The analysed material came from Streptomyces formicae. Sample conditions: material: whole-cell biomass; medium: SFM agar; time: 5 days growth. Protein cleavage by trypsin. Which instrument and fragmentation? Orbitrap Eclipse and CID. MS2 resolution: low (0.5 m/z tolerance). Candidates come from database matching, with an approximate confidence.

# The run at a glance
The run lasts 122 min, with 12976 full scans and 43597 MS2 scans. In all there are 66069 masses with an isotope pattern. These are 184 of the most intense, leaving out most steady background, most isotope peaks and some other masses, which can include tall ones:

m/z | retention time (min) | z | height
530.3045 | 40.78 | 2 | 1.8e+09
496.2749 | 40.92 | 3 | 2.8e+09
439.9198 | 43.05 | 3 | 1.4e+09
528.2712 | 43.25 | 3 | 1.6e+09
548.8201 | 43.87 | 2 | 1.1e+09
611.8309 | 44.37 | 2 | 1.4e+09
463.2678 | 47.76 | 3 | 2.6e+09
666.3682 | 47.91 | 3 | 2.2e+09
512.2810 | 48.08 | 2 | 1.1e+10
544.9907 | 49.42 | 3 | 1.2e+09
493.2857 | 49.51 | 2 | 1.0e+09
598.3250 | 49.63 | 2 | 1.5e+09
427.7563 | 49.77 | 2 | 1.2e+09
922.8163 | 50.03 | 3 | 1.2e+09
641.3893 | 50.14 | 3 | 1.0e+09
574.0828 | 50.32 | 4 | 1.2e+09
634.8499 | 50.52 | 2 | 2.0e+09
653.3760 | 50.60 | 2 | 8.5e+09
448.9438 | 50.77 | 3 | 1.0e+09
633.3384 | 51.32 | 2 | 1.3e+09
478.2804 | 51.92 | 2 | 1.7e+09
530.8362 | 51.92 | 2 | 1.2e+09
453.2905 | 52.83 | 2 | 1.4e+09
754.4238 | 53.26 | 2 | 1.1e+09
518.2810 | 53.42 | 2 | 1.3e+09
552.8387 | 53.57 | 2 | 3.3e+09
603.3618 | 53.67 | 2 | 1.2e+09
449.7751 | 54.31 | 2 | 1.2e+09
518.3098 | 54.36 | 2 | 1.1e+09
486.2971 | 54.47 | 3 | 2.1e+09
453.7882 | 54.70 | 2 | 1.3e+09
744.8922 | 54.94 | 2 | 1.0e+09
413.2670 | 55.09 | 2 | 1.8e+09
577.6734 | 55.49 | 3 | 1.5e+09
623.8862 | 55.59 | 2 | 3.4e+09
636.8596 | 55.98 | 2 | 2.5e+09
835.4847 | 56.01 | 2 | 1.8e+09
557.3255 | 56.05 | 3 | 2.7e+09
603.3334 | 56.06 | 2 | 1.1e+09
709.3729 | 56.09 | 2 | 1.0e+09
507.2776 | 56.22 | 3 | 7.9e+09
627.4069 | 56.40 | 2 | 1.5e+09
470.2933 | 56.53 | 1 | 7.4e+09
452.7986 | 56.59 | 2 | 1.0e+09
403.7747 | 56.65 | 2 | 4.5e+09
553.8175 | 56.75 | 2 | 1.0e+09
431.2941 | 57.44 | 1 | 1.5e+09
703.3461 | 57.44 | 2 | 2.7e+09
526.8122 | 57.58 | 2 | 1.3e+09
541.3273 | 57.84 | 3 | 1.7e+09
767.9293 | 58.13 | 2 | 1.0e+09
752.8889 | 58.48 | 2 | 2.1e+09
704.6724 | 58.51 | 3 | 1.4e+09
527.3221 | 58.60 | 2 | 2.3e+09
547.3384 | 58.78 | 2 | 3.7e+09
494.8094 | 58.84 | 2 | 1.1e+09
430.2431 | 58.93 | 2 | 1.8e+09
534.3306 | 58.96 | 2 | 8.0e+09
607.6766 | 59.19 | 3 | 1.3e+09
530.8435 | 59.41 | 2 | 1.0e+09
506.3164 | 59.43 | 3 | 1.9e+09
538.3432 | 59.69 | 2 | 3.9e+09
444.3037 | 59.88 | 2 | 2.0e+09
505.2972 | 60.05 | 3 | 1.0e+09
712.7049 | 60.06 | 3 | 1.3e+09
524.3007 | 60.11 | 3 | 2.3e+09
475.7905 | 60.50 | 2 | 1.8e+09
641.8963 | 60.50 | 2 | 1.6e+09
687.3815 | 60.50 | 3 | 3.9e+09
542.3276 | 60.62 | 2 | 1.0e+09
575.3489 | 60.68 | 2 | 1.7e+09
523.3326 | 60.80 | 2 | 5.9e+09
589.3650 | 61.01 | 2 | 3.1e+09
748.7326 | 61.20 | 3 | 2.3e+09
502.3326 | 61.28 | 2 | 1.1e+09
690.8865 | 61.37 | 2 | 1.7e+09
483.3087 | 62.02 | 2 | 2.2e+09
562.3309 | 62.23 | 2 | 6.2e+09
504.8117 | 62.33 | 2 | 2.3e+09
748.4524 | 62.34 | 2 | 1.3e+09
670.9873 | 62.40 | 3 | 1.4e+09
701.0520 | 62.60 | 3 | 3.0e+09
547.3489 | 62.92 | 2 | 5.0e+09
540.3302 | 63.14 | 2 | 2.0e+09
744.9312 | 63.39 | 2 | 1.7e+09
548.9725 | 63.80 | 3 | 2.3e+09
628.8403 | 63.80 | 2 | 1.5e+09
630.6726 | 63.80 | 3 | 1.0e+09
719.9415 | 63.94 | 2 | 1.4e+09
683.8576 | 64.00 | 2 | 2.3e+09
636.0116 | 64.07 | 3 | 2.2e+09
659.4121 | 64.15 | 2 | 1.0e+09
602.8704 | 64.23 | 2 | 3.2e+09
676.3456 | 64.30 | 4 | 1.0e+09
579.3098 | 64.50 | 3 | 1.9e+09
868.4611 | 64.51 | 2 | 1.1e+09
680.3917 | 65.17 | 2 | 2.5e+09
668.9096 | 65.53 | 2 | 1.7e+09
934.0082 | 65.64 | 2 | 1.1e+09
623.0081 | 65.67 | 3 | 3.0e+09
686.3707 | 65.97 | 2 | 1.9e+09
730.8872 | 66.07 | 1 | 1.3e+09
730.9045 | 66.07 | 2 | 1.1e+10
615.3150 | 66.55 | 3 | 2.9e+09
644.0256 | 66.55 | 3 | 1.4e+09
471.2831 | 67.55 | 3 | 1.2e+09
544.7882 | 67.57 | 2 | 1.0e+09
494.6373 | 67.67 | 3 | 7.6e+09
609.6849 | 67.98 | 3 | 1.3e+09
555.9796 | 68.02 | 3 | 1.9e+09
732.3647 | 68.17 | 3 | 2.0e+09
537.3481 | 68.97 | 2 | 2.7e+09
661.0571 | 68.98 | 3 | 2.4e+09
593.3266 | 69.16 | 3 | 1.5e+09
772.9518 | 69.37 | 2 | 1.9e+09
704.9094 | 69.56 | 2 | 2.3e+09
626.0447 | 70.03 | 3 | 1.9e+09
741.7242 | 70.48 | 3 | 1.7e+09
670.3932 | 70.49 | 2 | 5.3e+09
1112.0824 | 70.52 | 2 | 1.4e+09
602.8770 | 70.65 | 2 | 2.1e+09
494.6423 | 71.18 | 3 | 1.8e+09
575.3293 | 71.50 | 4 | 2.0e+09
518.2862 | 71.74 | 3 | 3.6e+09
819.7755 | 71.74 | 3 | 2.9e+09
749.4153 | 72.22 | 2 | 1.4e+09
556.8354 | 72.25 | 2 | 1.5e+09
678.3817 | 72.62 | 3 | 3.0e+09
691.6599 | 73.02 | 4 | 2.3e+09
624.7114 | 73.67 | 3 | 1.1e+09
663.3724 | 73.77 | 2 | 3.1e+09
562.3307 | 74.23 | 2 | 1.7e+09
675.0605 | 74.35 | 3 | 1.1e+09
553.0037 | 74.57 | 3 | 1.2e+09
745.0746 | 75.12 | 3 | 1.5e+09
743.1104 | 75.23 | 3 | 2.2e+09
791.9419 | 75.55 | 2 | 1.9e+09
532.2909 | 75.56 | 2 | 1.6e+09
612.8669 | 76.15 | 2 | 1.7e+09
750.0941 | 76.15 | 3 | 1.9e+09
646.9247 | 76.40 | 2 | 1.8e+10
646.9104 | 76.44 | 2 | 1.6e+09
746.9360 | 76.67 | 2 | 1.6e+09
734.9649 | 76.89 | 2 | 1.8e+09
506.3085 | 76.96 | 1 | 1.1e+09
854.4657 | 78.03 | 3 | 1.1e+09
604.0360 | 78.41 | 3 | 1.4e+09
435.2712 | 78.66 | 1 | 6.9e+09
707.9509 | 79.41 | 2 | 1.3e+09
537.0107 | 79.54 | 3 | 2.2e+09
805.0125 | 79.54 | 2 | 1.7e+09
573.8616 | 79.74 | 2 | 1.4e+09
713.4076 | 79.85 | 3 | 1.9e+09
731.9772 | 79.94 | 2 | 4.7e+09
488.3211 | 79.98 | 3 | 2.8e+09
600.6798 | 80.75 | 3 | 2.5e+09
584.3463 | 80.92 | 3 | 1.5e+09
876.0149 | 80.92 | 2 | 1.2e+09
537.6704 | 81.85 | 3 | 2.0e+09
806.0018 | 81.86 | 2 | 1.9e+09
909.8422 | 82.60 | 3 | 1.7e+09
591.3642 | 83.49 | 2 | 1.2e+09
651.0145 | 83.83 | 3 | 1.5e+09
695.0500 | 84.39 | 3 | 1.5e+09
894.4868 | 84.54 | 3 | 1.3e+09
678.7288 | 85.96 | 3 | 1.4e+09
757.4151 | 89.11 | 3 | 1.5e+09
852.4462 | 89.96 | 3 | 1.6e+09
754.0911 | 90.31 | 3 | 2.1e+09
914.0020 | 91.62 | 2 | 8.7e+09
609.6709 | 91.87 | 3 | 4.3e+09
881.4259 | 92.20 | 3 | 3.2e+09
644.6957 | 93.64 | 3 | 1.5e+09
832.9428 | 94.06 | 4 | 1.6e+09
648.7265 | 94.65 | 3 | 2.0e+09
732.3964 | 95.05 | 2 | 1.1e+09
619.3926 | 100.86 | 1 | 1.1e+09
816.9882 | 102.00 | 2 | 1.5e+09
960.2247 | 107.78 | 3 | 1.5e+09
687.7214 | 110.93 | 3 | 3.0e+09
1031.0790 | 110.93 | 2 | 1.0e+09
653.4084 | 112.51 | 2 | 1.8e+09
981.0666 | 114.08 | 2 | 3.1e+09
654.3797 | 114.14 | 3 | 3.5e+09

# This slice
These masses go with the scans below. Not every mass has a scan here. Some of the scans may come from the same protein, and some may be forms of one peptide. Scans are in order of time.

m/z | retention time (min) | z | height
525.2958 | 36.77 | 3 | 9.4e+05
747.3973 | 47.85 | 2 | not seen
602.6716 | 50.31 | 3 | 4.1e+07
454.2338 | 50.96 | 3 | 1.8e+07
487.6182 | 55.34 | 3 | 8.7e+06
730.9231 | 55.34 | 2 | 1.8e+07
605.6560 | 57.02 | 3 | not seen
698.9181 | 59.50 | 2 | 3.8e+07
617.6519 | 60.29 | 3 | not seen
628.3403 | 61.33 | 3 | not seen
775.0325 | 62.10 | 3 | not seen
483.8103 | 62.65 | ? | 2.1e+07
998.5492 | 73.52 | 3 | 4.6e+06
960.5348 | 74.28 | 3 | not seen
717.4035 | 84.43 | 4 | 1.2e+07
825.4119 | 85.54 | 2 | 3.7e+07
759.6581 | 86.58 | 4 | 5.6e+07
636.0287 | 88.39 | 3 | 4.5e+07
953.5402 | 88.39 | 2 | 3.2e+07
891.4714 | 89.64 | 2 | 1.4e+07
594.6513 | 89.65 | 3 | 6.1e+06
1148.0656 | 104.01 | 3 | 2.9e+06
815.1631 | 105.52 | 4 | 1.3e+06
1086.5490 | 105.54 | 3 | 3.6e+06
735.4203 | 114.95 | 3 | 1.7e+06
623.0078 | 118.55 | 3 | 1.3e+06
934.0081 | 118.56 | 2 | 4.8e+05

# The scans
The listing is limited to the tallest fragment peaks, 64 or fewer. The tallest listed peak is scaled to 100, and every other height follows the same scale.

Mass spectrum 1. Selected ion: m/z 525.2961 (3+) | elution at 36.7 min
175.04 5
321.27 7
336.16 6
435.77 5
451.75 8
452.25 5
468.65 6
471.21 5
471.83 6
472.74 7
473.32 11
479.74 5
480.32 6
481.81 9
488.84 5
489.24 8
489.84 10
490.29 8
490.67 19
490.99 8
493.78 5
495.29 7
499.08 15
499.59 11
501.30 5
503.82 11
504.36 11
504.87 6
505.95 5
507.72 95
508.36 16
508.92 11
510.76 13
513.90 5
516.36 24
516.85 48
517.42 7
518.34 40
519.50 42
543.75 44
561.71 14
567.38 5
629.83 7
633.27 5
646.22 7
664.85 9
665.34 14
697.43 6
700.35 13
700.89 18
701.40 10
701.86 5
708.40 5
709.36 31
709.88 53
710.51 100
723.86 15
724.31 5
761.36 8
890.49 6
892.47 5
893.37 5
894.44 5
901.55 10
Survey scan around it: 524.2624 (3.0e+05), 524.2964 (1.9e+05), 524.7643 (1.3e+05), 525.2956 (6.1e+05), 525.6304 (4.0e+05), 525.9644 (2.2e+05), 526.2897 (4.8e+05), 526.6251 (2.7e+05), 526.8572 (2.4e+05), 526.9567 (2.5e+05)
Peak assignments: no ion series assigned
Likeliest peptide: no reliable match

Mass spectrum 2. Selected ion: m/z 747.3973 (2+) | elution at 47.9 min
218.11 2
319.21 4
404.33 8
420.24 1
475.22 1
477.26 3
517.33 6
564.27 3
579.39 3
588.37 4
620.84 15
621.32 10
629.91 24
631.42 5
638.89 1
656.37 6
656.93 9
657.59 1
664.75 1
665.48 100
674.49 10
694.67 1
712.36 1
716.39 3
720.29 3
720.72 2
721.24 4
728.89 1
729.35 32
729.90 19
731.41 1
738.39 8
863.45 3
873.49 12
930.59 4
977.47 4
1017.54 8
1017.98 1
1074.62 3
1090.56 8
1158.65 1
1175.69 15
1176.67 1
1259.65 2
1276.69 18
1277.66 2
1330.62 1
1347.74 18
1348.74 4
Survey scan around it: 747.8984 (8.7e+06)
Peak assignments:
218.11	y2
319.21	y3
420.24	y4
477.26	y5
564.27	y6
621.32	y7
863.45	y9
977.47	y10
1090.56	y11
404.33	b1
517.33	b2
631.42	b3
873.49	b5
930.59	b6
1017.54	b7
1074.62	b8
1175.69	b9
1276.69	b10
1347.74	b11
731.41	y8-H2O
1158.65	b9-NH3
1259.65	b10-NH3
738.39	parent-H2O++
1176.67	b9 M+1
1277.66	b10 M+1
1348.74	b11 M+1
Likeliest peptide: [+304.2071]-VLNNQGSGTTAQ
Probability correct: 0.99

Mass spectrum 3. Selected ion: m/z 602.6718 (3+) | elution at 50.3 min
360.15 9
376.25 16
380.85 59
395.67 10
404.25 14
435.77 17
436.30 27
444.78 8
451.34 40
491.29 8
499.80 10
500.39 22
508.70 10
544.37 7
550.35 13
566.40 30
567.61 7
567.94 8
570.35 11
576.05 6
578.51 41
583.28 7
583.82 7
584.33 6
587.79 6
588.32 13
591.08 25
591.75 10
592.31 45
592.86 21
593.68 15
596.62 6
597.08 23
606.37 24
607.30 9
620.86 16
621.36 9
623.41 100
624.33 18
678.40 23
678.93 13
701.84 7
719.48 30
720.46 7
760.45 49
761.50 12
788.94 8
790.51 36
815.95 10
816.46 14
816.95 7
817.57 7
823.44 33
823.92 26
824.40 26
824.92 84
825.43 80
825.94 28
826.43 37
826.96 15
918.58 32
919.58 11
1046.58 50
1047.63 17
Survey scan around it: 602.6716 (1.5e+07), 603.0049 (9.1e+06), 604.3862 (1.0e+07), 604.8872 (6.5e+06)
Peak assignments:
451.34	y1
566.40	y2
623.41	y3
760.45	y4
380.85	y4++
444.78	y5++
508.70	y6++
544.37	y7++
701.84	y10++
404.25	b1
491.29	b2
606.37	b3
719.48	b4
790.51	b5
395.67	b5++
918.58	b6
1046.58	b7
592.31	b8++
620.86	b9++
678.40	b10++
588.32	b3-H2O
583.28	b8-H2O++
376.25	a1
578.51	a3
607.30	b3 M+1
624.33	y3 M+1
720.46	b4 M+1
761.50	y4 M+1
919.58	b6 M+1
1047.63	b7 M+1
Likeliest peptide: [+304.2071]-VSDLAQQHGDK[+304.2071]
Probability correct: 0.99

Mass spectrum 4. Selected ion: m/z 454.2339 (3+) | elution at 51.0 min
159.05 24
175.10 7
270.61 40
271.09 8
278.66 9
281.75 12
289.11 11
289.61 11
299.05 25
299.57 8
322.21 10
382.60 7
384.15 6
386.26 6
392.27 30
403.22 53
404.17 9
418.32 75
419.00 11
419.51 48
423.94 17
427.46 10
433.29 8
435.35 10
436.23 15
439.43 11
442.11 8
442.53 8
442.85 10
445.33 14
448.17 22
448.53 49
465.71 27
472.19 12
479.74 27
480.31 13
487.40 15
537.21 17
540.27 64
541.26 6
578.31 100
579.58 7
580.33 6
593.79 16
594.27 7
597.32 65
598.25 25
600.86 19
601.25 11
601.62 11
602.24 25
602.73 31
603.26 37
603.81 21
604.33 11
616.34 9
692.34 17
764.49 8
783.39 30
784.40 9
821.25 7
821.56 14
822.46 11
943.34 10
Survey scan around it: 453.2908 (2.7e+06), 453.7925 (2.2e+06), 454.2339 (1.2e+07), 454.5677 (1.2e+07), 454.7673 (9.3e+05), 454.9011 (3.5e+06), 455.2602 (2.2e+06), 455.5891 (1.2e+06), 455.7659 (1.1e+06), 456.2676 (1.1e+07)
Peak assignments:
175.10	y1
289.11	y2
403.22	y3
540.27	y4
270.61	y4++
597.32	y5
299.05	y5++
783.39	y6
392.27	y6++
943.34	y7
472.19	y7++
418.32	b1
578.31	b2
764.49	b3
821.56	b4
479.74	b5++
593.79	b7++
386.26	y3-NH3
580.33	y5-NH3
448.53	parent-H2O+++
159.05	imm(W)
404.17	y3 M+1
541.26	y4 M+1
598.25	y5 M+1
784.40	y6 M+1
Likeliest peptide: [+304.2071]-IC[+57.0215]WGHNNR
Probability correct: 0.99

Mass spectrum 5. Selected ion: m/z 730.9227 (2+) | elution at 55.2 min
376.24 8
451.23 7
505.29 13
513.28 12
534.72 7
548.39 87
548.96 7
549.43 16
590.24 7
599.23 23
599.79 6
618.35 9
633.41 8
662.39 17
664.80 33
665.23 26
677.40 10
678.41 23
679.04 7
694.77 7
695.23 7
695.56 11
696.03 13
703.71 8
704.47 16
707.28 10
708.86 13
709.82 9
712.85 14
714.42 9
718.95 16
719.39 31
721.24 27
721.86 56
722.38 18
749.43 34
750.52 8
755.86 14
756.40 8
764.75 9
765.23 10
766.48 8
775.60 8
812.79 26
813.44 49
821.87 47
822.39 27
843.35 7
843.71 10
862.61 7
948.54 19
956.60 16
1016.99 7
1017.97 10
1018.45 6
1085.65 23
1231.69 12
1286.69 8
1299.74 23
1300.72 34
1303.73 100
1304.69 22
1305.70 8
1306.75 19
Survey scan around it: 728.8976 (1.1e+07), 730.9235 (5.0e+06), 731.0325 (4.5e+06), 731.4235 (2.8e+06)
Peak assignments:
513.28	y5
843.71	y8
956.60	y9
1085.65	y10
376.24	b1
505.29	b2
618.35	b3
719.39	b4
948.54	b6
1286.69	b10
590.24	a3
721.86	parent-H2O++
Likeliest peptide: [+304.2071]-AELTTQPAGIR
Probability correct: 0.99

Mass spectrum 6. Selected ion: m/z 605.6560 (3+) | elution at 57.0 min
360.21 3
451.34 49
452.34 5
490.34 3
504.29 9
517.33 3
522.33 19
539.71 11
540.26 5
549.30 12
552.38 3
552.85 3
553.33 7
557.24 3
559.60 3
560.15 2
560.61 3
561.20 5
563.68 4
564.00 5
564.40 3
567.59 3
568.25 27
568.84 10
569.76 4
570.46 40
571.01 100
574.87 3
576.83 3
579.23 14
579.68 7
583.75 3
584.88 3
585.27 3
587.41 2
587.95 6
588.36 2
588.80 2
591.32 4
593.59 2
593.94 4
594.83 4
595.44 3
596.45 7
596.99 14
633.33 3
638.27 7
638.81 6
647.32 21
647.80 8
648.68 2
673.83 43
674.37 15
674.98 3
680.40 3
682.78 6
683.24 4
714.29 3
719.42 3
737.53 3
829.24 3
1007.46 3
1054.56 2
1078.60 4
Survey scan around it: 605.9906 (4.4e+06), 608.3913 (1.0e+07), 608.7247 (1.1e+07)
Peak assignments:
451.34	y1
522.33	y2
680.40	y4
737.53	y5
1007.46	b7
1078.60	b8
539.71	b8++
568.25	b9++
647.32	b11++
673.83	b12-H2O++
504.29	b7++ or y2-H2O
452.34	y1 M+1
Likeliest peptide: [+304.2071]-GWADSDAAGASAK[+304.2071]
Probability correct: 0.85

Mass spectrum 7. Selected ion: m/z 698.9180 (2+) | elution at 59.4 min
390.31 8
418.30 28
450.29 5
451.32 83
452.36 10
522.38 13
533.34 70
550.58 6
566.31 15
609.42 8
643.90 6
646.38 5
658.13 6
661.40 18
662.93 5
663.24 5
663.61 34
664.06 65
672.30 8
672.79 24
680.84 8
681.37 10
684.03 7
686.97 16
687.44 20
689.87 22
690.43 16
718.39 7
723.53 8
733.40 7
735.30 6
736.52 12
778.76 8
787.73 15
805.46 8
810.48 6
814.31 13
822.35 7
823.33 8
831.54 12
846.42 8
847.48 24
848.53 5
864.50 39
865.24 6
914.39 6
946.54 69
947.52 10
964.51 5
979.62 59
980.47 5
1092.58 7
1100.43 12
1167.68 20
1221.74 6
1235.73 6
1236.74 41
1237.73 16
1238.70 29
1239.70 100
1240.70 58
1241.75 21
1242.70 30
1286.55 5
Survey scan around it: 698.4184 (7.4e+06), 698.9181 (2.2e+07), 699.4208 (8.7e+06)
Peak assignments:
451.32	y1
566.31	y2
736.52	y4
864.50	y5
979.62	y6
418.30	b1
533.34	b2
661.40	b3
718.39	b4
831.54	b5
946.54	b6
846.42	y5-H2O
847.48	y5-NH3
390.31	a1
689.87	parent-H2O++
452.36	y1 M+1
848.53	y5-NH3 M+1
947.52	b6 M+1
980.47	y6 M+1
Likeliest peptide: [+304.2071]-IDQGLDK[+304.2071]
Probability correct: 0.99

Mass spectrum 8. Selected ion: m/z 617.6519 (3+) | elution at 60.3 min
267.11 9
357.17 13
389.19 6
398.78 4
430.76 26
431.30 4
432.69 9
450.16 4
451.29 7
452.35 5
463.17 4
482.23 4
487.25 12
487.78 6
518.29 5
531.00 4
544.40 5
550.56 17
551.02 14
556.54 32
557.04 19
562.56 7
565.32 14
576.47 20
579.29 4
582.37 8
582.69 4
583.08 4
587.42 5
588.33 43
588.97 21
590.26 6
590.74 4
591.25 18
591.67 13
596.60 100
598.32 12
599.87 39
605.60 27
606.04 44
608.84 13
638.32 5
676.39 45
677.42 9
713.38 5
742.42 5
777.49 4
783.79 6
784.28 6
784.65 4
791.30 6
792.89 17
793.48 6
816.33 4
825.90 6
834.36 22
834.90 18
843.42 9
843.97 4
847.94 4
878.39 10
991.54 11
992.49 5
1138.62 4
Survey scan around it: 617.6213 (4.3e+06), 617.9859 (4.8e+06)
Peak assignments:
450.16	y3
579.29	y4
676.39	y5
791.30	y6
878.39	y7
991.54	y8
1138.62	y9
638.32	y10++
463.17	b2
576.47	b3
713.38	b4
357.17	b4++
531.00	b7++
588.33	b8++
430.76	b5++ or y7-H2O++
677.42	y5 M+1
992.49	y8 M+1
Likeliest peptide: [+304.2071]-SALHM[+15.9949]LSDPEFQR
Probability correct: 0.99

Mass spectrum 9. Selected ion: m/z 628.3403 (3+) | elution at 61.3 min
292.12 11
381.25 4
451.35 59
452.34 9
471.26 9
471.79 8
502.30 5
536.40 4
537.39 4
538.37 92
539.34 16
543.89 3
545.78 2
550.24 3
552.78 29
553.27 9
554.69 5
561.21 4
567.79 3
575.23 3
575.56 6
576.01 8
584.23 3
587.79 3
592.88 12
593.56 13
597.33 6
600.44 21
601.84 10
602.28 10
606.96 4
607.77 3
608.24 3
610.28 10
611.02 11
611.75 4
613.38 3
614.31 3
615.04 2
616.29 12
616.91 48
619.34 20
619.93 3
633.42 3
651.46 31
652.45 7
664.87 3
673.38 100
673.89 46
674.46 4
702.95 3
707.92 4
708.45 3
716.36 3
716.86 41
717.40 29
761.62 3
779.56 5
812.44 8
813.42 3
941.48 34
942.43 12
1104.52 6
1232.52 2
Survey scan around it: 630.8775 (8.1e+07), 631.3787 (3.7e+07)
Peak assignments:
451.35	y1
538.37	y2
651.46	y3
779.56	y4
536.40	y6++
600.44	y8++
597.33	b2
812.44	b5
941.48	b6
471.26	b6++
1104.52	b7
552.78	b7++
1232.52	b8
616.91	b8++
673.38	b9++
716.86	b10++
633.42	y3-H2O
543.89	b7-H2O++
452.34	y1 M+1
539.34	y2 M+1
652.45	y3 M+1
813.42	b5 M+1
942.43	b6 M+1
Likeliest peptide: [+304.2071]-YESGAEYQLSK[+304.2071]
Probability correct: 0.99

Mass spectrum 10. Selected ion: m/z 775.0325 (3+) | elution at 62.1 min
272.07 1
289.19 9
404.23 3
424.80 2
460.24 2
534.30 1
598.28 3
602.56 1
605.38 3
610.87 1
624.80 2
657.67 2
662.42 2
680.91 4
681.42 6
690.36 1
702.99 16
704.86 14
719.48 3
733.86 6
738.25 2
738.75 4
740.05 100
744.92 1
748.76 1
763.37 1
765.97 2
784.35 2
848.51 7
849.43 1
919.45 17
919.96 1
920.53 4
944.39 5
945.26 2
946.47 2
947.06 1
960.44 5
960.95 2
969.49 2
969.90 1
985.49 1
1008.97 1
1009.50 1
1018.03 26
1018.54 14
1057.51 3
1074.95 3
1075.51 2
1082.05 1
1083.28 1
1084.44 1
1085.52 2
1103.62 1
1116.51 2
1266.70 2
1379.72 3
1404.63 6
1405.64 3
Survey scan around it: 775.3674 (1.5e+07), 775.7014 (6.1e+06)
Peak assignments:
289.19	y2
404.23	y3
598.28	y5
944.39	y7
1057.51	y8
1404.63	y11
702.99	y11++
738.25	y12++
605.38	b4
662.42	b5
719.48	b6
848.51	b7
919.45	b8
1103.62	b10
1266.70	b11
1379.72	b12
960.44	b16++
1018.03	b17++
1074.95	b18++
624.80	b11-H2O++
681.42	b12-H2O++
849.43	b7 M+1
945.26	y7 M+1
1405.64	y11 M+1
Likeliest peptide: [+304.2071]-TAGAGGEAPSYIC[+57.0215]WGHN[+0.9840]NR
Probability correct: 0.98

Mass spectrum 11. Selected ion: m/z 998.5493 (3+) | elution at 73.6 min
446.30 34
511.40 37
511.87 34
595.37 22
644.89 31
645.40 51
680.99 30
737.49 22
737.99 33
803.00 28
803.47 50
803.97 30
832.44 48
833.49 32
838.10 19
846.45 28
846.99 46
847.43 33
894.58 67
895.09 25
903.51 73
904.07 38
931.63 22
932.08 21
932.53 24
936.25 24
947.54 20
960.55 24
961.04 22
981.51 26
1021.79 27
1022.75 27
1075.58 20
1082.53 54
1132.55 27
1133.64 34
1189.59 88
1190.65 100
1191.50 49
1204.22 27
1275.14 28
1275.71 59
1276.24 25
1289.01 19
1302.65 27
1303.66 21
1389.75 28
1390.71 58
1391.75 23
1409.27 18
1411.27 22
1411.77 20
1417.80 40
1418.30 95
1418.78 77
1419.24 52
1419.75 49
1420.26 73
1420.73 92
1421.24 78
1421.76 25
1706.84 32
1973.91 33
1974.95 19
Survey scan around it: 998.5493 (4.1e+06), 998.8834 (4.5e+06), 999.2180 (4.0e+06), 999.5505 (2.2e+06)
Peak assignments:
446.30	y4
832.44	y8
947.54	y9
1075.58	y11
1132.55	y12
1189.59	y13
1302.65	y14
1389.75	y15
1021.79	b4
511.40	b4++
1289.01	b7
645.40	b7++
737.49	b9++
803.47	b10++
846.99	b11++
931.63	b13++
960.55	b14++
1275.14	b21++
595.37	y13++ or b6++
833.49	y8 M+1
1303.66	y14 M+1
Likeliest peptide: [+304.2071]-NAVK[+304.2071]PAVANMSLGGGADSALDTAVR
Probability correct: 0.99

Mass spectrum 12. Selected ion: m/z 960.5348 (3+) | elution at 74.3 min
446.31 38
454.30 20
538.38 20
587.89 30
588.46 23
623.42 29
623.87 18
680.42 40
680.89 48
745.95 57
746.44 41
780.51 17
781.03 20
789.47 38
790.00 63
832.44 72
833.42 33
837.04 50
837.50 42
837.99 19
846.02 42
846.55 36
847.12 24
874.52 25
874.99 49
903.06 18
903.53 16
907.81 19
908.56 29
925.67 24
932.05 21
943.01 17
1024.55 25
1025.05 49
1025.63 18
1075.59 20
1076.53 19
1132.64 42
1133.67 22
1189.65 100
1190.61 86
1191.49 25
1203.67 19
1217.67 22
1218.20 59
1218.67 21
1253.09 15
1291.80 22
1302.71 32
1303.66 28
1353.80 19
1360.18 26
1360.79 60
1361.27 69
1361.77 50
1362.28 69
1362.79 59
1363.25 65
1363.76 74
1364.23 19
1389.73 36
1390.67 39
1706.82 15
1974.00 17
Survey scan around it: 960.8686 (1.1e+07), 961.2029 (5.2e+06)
Relative to scan 11, this peptide measures about 114.04 Da lighter. The peaks in common include that scan's y4, y8, y11, y12, y13, y14 and y15. Moved by the same mass, divided by the ion's charge: scan 11's b4 to 907.81 (b3 here), b4++ to 454.30 (b3++ here), b7++ to 587.89 (b6++ here), b9++ to 680.89 (b8++ here), b11++ to 789.47 (b10++ here).
Peak assignments:
446.31	y4
832.44	y8
1075.59	y11
1132.64	y12
1189.65	y13
1302.71	y14
1389.73	y15
1253.09	y23++
907.81	b3
454.30	b3++
587.89	b6++
623.42	b7++
680.89	b8++
745.95	b9++
789.47	b10++
846.02	b11++
874.99	b12++
1025.05	b16++
1217.67	b20++
538.38	b5++ or y11++
903.06	y19++ or b13++
833.42	y8 M+1
1133.67	y12 M+1
1190.61	y13 M+1
1390.67	y15 M+1
Likeliest peptide: [+304.2071]-AVK[+304.2071]PAVANMSLGGGADSALDTAVR
Probability correct: 0.99

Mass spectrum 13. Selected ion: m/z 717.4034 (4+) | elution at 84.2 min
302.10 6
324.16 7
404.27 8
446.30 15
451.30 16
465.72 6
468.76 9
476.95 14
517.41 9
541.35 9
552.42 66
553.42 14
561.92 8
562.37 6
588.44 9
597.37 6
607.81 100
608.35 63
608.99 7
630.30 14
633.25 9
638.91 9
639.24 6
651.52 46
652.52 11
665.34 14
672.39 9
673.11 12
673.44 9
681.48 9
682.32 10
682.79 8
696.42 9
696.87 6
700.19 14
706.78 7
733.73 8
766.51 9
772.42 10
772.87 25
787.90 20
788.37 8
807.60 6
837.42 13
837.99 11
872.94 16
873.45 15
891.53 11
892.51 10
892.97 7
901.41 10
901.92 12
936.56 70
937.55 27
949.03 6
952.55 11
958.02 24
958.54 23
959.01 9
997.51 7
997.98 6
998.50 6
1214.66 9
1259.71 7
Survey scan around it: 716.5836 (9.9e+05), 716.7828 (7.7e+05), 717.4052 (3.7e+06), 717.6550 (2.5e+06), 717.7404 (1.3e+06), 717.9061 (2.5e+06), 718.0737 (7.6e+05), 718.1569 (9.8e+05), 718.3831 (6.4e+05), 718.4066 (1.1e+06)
Relative to scan 2, the neutral mass is about 1372.80 Da heavier. Recurring here: that scan's b1, b2 and b5.
Peak assignments:
451.30	y1
552.42	y2
651.52	y3
952.55	y5
476.95	y5++
561.92	y7++
597.37	y8++
696.42	y10++
997.51	y17++
404.27	b1
517.41	b2
873.45	b5
787.90	b13++
872.94	b15++
901.92	b16++
958.02	b17++
1259.71	b10-NH3
665.34	b11-H2O++
949.03	b17-H2O++
837.42	y4 or b14++
553.42	y2 M+1
652.52	y3 M+1
Likeliest peptide: [+304.2071]-VLNNQGSGTTAQVVAGIDWVTK[+304.2071]
Probability correct: 0.99

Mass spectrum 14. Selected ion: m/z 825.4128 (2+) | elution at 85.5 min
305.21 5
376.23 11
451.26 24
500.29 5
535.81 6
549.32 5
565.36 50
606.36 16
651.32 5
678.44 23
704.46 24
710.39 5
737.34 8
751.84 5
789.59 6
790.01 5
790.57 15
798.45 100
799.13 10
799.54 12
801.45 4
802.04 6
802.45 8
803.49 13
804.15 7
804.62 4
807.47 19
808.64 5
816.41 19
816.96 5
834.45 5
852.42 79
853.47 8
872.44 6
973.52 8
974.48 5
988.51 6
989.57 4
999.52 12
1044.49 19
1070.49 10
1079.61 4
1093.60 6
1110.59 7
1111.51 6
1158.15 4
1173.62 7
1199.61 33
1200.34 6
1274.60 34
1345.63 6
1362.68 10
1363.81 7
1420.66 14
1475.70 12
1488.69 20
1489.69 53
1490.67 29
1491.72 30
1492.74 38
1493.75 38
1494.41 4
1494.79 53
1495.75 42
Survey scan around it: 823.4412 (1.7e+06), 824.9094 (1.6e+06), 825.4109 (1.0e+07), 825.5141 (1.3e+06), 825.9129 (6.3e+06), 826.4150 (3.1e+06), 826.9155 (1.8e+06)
Peak assignments:
451.26	y3
651.32	y5
798.45	y6
1044.49	y8
1173.62	y9
1274.60	y10
376.23	b1
606.36	b3
737.34	b4
852.42	b5
999.52	b6
1070.49	b7
1199.61	b8
1362.68	b9
1475.70	b10
834.45	b5-H2O
1345.63	b9-NH3
816.41	parent-H2O++
853.47	b5 M+1
1363.81	b9 M+1
Likeliest peptide: [+304.2071]-ATEMDFAEYLR
Probability correct: 0.99

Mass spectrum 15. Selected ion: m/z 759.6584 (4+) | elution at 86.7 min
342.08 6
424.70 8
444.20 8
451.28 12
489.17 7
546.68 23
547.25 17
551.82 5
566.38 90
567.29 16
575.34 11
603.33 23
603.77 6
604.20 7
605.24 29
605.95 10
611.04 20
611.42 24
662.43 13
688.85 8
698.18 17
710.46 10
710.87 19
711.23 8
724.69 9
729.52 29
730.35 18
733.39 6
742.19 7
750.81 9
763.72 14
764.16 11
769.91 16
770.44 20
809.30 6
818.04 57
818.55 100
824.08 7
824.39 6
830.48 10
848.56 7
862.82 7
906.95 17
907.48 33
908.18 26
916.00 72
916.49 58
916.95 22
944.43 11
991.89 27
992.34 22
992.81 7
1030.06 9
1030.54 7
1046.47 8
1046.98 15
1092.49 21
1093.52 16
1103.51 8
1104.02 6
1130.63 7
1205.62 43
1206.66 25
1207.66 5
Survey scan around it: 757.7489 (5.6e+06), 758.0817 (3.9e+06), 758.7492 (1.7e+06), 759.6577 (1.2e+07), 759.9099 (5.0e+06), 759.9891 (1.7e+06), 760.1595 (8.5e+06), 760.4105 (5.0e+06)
Peak assignments:
451.28	y1
566.38	y2
729.52	y3
944.43	y5
688.85	y6++
916.00	y10++
611.42	y10+++
1030.06	y12++
575.34	b3
662.43	b4
848.56	b5
1092.49	b7
1205.62	b8
1046.98	b13++
1103.51	b14++
567.29	y2 M+1
1093.52	b7 M+1
1206.66	b8 M+1
Likeliest peptide: [+304.2071]-QAASWEDLPEDIK[+304.2071]NTYDK[+304.2071]
Probability correct: 0.99

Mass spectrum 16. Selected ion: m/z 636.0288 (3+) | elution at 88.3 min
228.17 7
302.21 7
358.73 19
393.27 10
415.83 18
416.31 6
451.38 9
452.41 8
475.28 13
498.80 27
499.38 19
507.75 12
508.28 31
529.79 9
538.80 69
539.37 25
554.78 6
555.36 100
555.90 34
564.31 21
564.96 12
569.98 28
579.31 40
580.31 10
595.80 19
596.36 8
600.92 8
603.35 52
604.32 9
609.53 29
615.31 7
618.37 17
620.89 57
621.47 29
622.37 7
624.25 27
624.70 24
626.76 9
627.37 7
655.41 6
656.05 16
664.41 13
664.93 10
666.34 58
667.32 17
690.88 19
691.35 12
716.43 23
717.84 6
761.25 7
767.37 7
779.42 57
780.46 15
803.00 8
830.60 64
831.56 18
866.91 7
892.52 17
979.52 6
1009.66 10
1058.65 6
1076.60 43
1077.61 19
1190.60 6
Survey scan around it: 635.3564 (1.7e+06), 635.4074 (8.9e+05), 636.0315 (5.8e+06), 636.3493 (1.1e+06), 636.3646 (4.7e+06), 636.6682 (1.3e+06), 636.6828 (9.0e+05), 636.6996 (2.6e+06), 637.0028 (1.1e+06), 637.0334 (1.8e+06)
Peak assignments:
393.27	y3
508.28	y4
579.31	y5
666.34	y6
779.42	y7
892.52	y8
979.52	y9
1076.60	y10
538.80	y10++
1190.60	y11
595.80	y11++
475.28	b2
603.35	b3
302.21	b3++
830.60	b5
507.75	b7++
564.31	b8++
620.89	b9++
664.41	b10++
228.17	y2-H2O
1058.65	y10-H2O
529.79	y10-H2O++
498.80	b7-H2O++
555.36	b8-H2O++
655.41	b10-H2O++
716.43	b4 or y13++
580.31	y5 M+1
604.32	b3 M+1
667.32	y6 M+1
780.46	y7 M+1
831.56	b5 M+1
1077.61	y10 M+1
Likeliest peptide: [+304.2071]-AVQINPSILSADFAR
Probability correct: 0.99

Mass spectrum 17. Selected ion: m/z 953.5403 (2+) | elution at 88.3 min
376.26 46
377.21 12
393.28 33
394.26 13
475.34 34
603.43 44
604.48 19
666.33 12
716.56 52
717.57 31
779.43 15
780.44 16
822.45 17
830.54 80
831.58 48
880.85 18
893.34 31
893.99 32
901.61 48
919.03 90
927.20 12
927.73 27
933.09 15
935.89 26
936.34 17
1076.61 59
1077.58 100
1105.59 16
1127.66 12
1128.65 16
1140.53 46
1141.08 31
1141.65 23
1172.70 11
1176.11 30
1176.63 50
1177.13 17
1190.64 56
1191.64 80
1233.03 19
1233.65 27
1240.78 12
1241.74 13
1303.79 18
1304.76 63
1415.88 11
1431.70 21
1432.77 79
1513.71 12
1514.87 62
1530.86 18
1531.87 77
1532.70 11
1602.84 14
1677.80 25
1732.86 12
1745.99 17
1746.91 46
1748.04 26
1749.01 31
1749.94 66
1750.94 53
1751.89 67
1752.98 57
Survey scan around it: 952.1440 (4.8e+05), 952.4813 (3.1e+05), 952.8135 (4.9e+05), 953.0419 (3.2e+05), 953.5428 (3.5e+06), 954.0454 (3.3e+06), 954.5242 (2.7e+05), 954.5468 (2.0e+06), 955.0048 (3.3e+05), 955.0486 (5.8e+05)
Same neutral mass as scan 16, in a different charge state and at about the same time. Shared peaks include that scan's b2, b3, b5, y3, y6, y7, y10 and y11.
Peak assignments:
393.28	y3
666.33	y6
779.43	y7
1076.61	y10
1190.64	y11
1303.79	y12
1431.70	y13
1530.86	y14
376.26	b1
475.34	b2
603.43	b3
830.54	b5
927.73	b6
1127.66	b8
1240.78	b9
1172.70	y11-H2O
716.56	b4 or y13++
377.21	b1 M+1
604.48	b3 M+1
831.58	b5 M+1
Likeliest peptide: [+304.2071]-AVQINPSILSADFAR
Probability correct: 0.99

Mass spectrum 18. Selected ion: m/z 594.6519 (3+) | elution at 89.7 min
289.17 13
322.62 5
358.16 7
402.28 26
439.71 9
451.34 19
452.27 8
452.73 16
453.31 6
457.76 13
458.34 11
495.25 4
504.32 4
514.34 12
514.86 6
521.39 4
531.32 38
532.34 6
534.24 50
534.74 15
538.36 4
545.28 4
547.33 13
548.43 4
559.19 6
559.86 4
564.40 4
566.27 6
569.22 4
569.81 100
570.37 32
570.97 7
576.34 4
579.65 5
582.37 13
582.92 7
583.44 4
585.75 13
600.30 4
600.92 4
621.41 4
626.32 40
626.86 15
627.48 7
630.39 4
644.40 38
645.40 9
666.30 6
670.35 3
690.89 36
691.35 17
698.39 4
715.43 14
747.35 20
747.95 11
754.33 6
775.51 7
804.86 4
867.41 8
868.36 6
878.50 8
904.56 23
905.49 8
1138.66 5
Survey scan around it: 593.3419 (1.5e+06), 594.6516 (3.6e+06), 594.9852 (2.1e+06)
Peak assignments:
289.17	y2
402.28	y3
531.32	y4
715.43	y6
358.16	y6++
878.50	y7
439.71	y7++
504.32	y8++
547.33	b2
775.51	b4
904.56	b5
452.73	b5++
534.24	b6++
626.32	b8++
690.89	b9++
747.35	b10++
514.34	y4-NH3
698.39	y6-NH3
569.81	y9++ or b7++
644.40	y5 or b3
532.34	y4 M+1
548.43	b2 M+1
905.49	b5 M+1
Likeliest peptide: [+304.2071]-ELPMEYALELNR
Probability correct: 0.99

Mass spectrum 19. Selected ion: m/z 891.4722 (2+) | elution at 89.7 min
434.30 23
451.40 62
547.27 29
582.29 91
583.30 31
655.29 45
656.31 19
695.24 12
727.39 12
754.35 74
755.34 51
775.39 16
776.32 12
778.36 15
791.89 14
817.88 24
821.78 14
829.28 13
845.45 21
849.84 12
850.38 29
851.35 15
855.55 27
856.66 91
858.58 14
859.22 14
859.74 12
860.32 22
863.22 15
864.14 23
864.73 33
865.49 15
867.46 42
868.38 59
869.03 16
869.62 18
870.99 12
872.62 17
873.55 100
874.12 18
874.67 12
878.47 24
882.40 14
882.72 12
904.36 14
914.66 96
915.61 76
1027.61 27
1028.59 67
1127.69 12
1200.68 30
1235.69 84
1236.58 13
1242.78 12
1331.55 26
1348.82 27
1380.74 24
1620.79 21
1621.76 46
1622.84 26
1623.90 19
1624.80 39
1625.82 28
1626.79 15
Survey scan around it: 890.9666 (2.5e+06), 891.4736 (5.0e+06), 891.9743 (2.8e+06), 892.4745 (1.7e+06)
Same neutral mass as scan 18, in a different charge state and at about the same time. Shared peaks include scan 18's b2, b4, b5 and y7.
Peak assignments:
878.47	y7
1235.69	y10
1348.82	y11
434.30	b1
547.27	b2
775.39	b4
904.36	b5
1380.74	b9
882.40	parent-H2O++
1236.58	y10 M+1
Likeliest peptide: [+304.2071]-ELPMEYALELNR
Probability correct: 0.90

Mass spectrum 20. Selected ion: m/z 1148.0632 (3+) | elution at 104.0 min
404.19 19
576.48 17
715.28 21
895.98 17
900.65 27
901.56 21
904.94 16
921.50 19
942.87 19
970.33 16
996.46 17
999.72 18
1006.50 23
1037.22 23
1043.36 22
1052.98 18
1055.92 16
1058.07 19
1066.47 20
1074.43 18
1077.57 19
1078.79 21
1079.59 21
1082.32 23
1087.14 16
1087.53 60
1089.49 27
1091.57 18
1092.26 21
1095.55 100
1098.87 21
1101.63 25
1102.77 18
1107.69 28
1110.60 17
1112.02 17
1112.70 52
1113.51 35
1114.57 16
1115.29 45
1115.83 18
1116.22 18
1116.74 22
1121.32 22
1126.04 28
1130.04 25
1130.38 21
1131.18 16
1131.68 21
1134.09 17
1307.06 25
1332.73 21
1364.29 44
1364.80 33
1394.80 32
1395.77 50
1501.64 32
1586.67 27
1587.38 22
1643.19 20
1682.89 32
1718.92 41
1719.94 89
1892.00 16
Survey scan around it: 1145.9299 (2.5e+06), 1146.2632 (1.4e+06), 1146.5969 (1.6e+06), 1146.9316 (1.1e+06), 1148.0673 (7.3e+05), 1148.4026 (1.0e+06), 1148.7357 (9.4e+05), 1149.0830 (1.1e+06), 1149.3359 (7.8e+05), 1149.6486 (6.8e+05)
Peak assignments: no ion series assigned
Likeliest peptide: unassigned

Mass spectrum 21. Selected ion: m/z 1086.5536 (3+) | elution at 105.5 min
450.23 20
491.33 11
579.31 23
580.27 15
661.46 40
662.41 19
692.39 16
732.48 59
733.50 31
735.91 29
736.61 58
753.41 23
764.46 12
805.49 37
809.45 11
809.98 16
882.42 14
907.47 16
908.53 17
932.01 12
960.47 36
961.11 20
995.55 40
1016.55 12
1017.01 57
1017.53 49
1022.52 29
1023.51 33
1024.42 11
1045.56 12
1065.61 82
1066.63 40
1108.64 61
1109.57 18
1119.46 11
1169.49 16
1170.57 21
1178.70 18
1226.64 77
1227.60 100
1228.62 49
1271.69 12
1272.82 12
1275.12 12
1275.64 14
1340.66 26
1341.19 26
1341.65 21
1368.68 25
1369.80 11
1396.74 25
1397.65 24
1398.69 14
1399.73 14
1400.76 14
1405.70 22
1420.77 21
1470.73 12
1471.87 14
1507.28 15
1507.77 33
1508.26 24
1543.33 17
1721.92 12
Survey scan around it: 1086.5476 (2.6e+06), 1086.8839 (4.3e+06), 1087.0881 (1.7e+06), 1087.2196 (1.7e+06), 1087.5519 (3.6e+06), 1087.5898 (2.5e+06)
Peak assignments:
450.23	y4
579.31	y5
692.39	y6
907.47	y9
1022.52	y10
1169.49	y11
1226.64	y12
1396.74	y14
491.33	b2
661.46	b4
732.48	b5
1271.69	b10
1399.73	b11
1470.73	b12
960.47	b16++
1017.01	b17++
1170.57	y22-H2O++
662.41	b4 M+1
733.50	b5 M+1
1272.82	b10 M+1
1397.65	y14 M+1
1400.76	b11 M+1
Likeliest peptide: [+304.2071]-SVAVAPAELEQAFDEGIGFDGSAIEGFAR
Probability correct: 0.90

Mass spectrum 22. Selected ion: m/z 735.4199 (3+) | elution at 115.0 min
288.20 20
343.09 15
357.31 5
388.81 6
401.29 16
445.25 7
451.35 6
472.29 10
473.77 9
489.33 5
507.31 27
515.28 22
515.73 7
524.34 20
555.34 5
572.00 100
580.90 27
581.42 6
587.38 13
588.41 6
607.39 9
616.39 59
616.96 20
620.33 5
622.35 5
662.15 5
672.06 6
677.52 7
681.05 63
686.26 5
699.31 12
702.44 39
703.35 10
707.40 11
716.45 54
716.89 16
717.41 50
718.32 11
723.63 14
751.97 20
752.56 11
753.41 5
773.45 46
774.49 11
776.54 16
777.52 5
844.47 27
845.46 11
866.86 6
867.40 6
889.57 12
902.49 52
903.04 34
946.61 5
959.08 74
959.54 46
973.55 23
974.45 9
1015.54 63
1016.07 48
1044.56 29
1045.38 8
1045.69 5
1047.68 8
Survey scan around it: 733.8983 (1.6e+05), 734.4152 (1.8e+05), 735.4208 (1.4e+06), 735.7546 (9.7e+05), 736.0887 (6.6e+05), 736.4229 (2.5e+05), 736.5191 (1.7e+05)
Peak assignments:
288.20	y2
401.29	y3
472.29	y4
587.38	y5
702.44	y6
773.45	y7
844.47	y8
973.55	y9
1044.56	y10
677.52	b4
776.54	b5
889.57	b6
946.61	b7
1047.68	b8
580.90	b9++
616.39	b10++
681.05	b11++
716.45	b12++
751.97	b13++
902.49	b16++
959.08	b17++
1015.54	b18++
572.00	b9-H2O++
607.39	b10-H2O++
672.06	b11-H2O++
707.40	b12-H2O++
703.35	y6 M+1
774.49	y7 M+1
777.52	b5 M+1
845.46	y8 M+1
974.45	y9 M+1
1045.38	y10 M+1
Likeliest peptide: [+304.2071]-TVTAVLGTLAEAADDALLR
Probability correct: 0.99

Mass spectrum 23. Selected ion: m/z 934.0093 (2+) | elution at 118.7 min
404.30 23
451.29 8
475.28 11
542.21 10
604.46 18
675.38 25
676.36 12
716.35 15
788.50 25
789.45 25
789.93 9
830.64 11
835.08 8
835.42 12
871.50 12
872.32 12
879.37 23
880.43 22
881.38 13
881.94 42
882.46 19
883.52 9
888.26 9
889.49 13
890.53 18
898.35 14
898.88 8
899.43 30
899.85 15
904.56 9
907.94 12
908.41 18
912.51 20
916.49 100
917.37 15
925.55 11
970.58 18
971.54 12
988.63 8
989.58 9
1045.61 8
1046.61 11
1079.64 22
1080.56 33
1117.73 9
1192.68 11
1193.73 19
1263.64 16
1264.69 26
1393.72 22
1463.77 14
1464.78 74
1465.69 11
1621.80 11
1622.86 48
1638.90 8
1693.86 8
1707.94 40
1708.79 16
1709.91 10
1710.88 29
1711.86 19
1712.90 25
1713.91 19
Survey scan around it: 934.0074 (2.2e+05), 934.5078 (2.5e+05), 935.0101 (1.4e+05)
Peak assignments:
879.37	y9
1079.64	y11
1192.68	y12
1263.64	y13
1463.77	y15
404.30	b1
475.28	b2
604.46	b3
675.38	b4
788.50	b5
889.49	b6
988.63	b7
1045.61	b8
1621.80	b14
871.50	b6-H2O
970.58	b7-H2O
676.36	b4 M+1
971.54	b7-H2O M+1
Likeliest peptide: [+304.2071]-VAEAITVGATTSTDAR
Probability correct: 0.99

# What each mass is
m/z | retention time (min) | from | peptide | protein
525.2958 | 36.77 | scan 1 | unknown | -
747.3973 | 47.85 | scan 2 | [+304.2071]-VLNNQGSGTTAQ | Alkaline serine exoprotease A (A0A291QFG7)
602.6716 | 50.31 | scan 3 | [+304.2071]-VSDLAQQHGDK[+304.2071] | Antitoxin (A0A291QHH2)
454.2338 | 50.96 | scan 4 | [+304.2071]-IC[+57.0215]WGHNNR | Glutamine synthetase type I (A0A291Q6M2)
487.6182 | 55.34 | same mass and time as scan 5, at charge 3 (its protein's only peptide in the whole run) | [+304.2071]-AELTTQPAGIR | Ferritin-like domain-containing protein (A0A291QJV9) (rests on one peptide)
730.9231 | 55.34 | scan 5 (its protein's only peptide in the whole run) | [+304.2071]-AELTTQPAGIR | Ferritin-like domain-containing protein (A0A291QJV9) (rests on one peptide)
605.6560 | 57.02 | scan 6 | [+304.2071]-GWADSDAAGASAK[+304.2071] | Iron-sulfur cluster assembly protein SufB (A0A291Q605)
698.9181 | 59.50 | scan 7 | [+304.2071]-IDQGLDK[+304.2071] | Antitoxin (A0A291QHH2)
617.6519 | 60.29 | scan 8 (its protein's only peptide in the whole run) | [+304.2071]-SALHM[+15.9949]LSDPEFQR | Uncharacterized protein (A0A291QAU2) (rests on one peptide)
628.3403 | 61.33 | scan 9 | [+304.2071]-YESGAEYQLSK[+304.2071] | Glutamine synthetase type I (A0A291Q6M2)
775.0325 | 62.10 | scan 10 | [+304.2071]-TAGAGGEAPSYIC[+57.0215]WGHN[+0.9840]NR | Glutamine synthetase type I (A0A291Q6M2)
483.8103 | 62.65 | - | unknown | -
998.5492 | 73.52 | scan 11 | [+304.2071]-NAVK[+304.2071]PAVANMSLGGGADSALDTAVR | Alkaline serine exoprotease A (A0A291QFG7)
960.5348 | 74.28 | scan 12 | [+304.2071]-AVK[+304.2071]PAVANMSLGGGADSALDTAVR | Alkaline serine exoprotease A (A0A291QFG7)
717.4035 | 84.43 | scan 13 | [+304.2071]-VLNNQGSGTTAQVVAGIDWVTK[+304.2071] | Alkaline serine exoprotease A (A0A291QFG7)
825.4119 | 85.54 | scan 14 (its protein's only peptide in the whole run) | [+304.2071]-ATEMDFAEYLR | Beta-lactamase class C penicillin binding protein (A0A291Q6R9) (rests on one peptide)
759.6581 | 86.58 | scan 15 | [+304.2071]-QAASWEDLPEDIK[+304.2071]NTYDK[+304.2071] | Iron-sulfur cluster assembly protein SufB (A0A291Q605)
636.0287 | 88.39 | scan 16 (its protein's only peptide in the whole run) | [+304.2071]-AVQINPSILSADFAR | rpe (rests on one peptide)
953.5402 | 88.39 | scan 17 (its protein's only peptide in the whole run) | [+304.2071]-AVQINPSILSADFAR | rpe (rests on one peptide)
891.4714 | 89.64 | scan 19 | [+304.2071]-ELPMEYALELNR | Iron-sulfur cluster assembly protein SufB (A0A291Q605)
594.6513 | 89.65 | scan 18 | [+304.2071]-ELPMEYALELNR | Iron-sulfur cluster assembly protein SufB (A0A291Q605)
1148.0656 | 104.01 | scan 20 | unknown | -
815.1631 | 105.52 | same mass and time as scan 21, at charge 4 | [+304.2071]-SVAVAPAELEQAFDEGIGFDGSAIEGFAR | Glutamine synthetase type I (A0A291Q6M2)
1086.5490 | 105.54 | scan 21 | [+304.2071]-SVAVAPAELEQAFDEGIGFDGSAIEGFAR | Glutamine synthetase type I (A0A291Q6M2)
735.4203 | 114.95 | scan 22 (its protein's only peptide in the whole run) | [+304.2071]-TVTAVLGTLAEAADDALLR | DUF2267 domain-containing protein (A0A291QI06) (rests on one peptide)
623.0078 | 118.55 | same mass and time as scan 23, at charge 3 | [+304.2071]-VAEAITVGATTSTDAR | Alkaline serine exoprotease A (A0A291QFG7)
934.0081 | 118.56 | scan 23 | [+304.2071]-VAEAITVGATTSTDAR | Alkaline serine exoprotease A (A0A291QFG7)

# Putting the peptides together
- Scans 2, 11, 12, 13 and 23: 5 peptides of Alkaline serine exoprotease A (KY5_5185, A0A291QFG7). These scans cover residues 224-270 and 298-313 of its 524 residues.
- Scans 3 and 7: 2 peptides of Antitoxin (KY5_5916c, A0A291QHH2). These scans cover residues 18-35 of its 91 residues.
- Scans 4, 9, 10 and 21: 4 peptides of Glutamine synthetase type I (KY5_2234c, A0A291Q6M2). These scans cover residues 80-108, 304-314 and 351-369 of its 500 residues.
- Scans 6, 15, 18 and 19: 3 peptides of Iron-sulfur cluster assembly protein SufB (KY5_1846c, A0A291Q605). These scans cover residues 22-34, 96-113 and 452-463 of its 474 residues.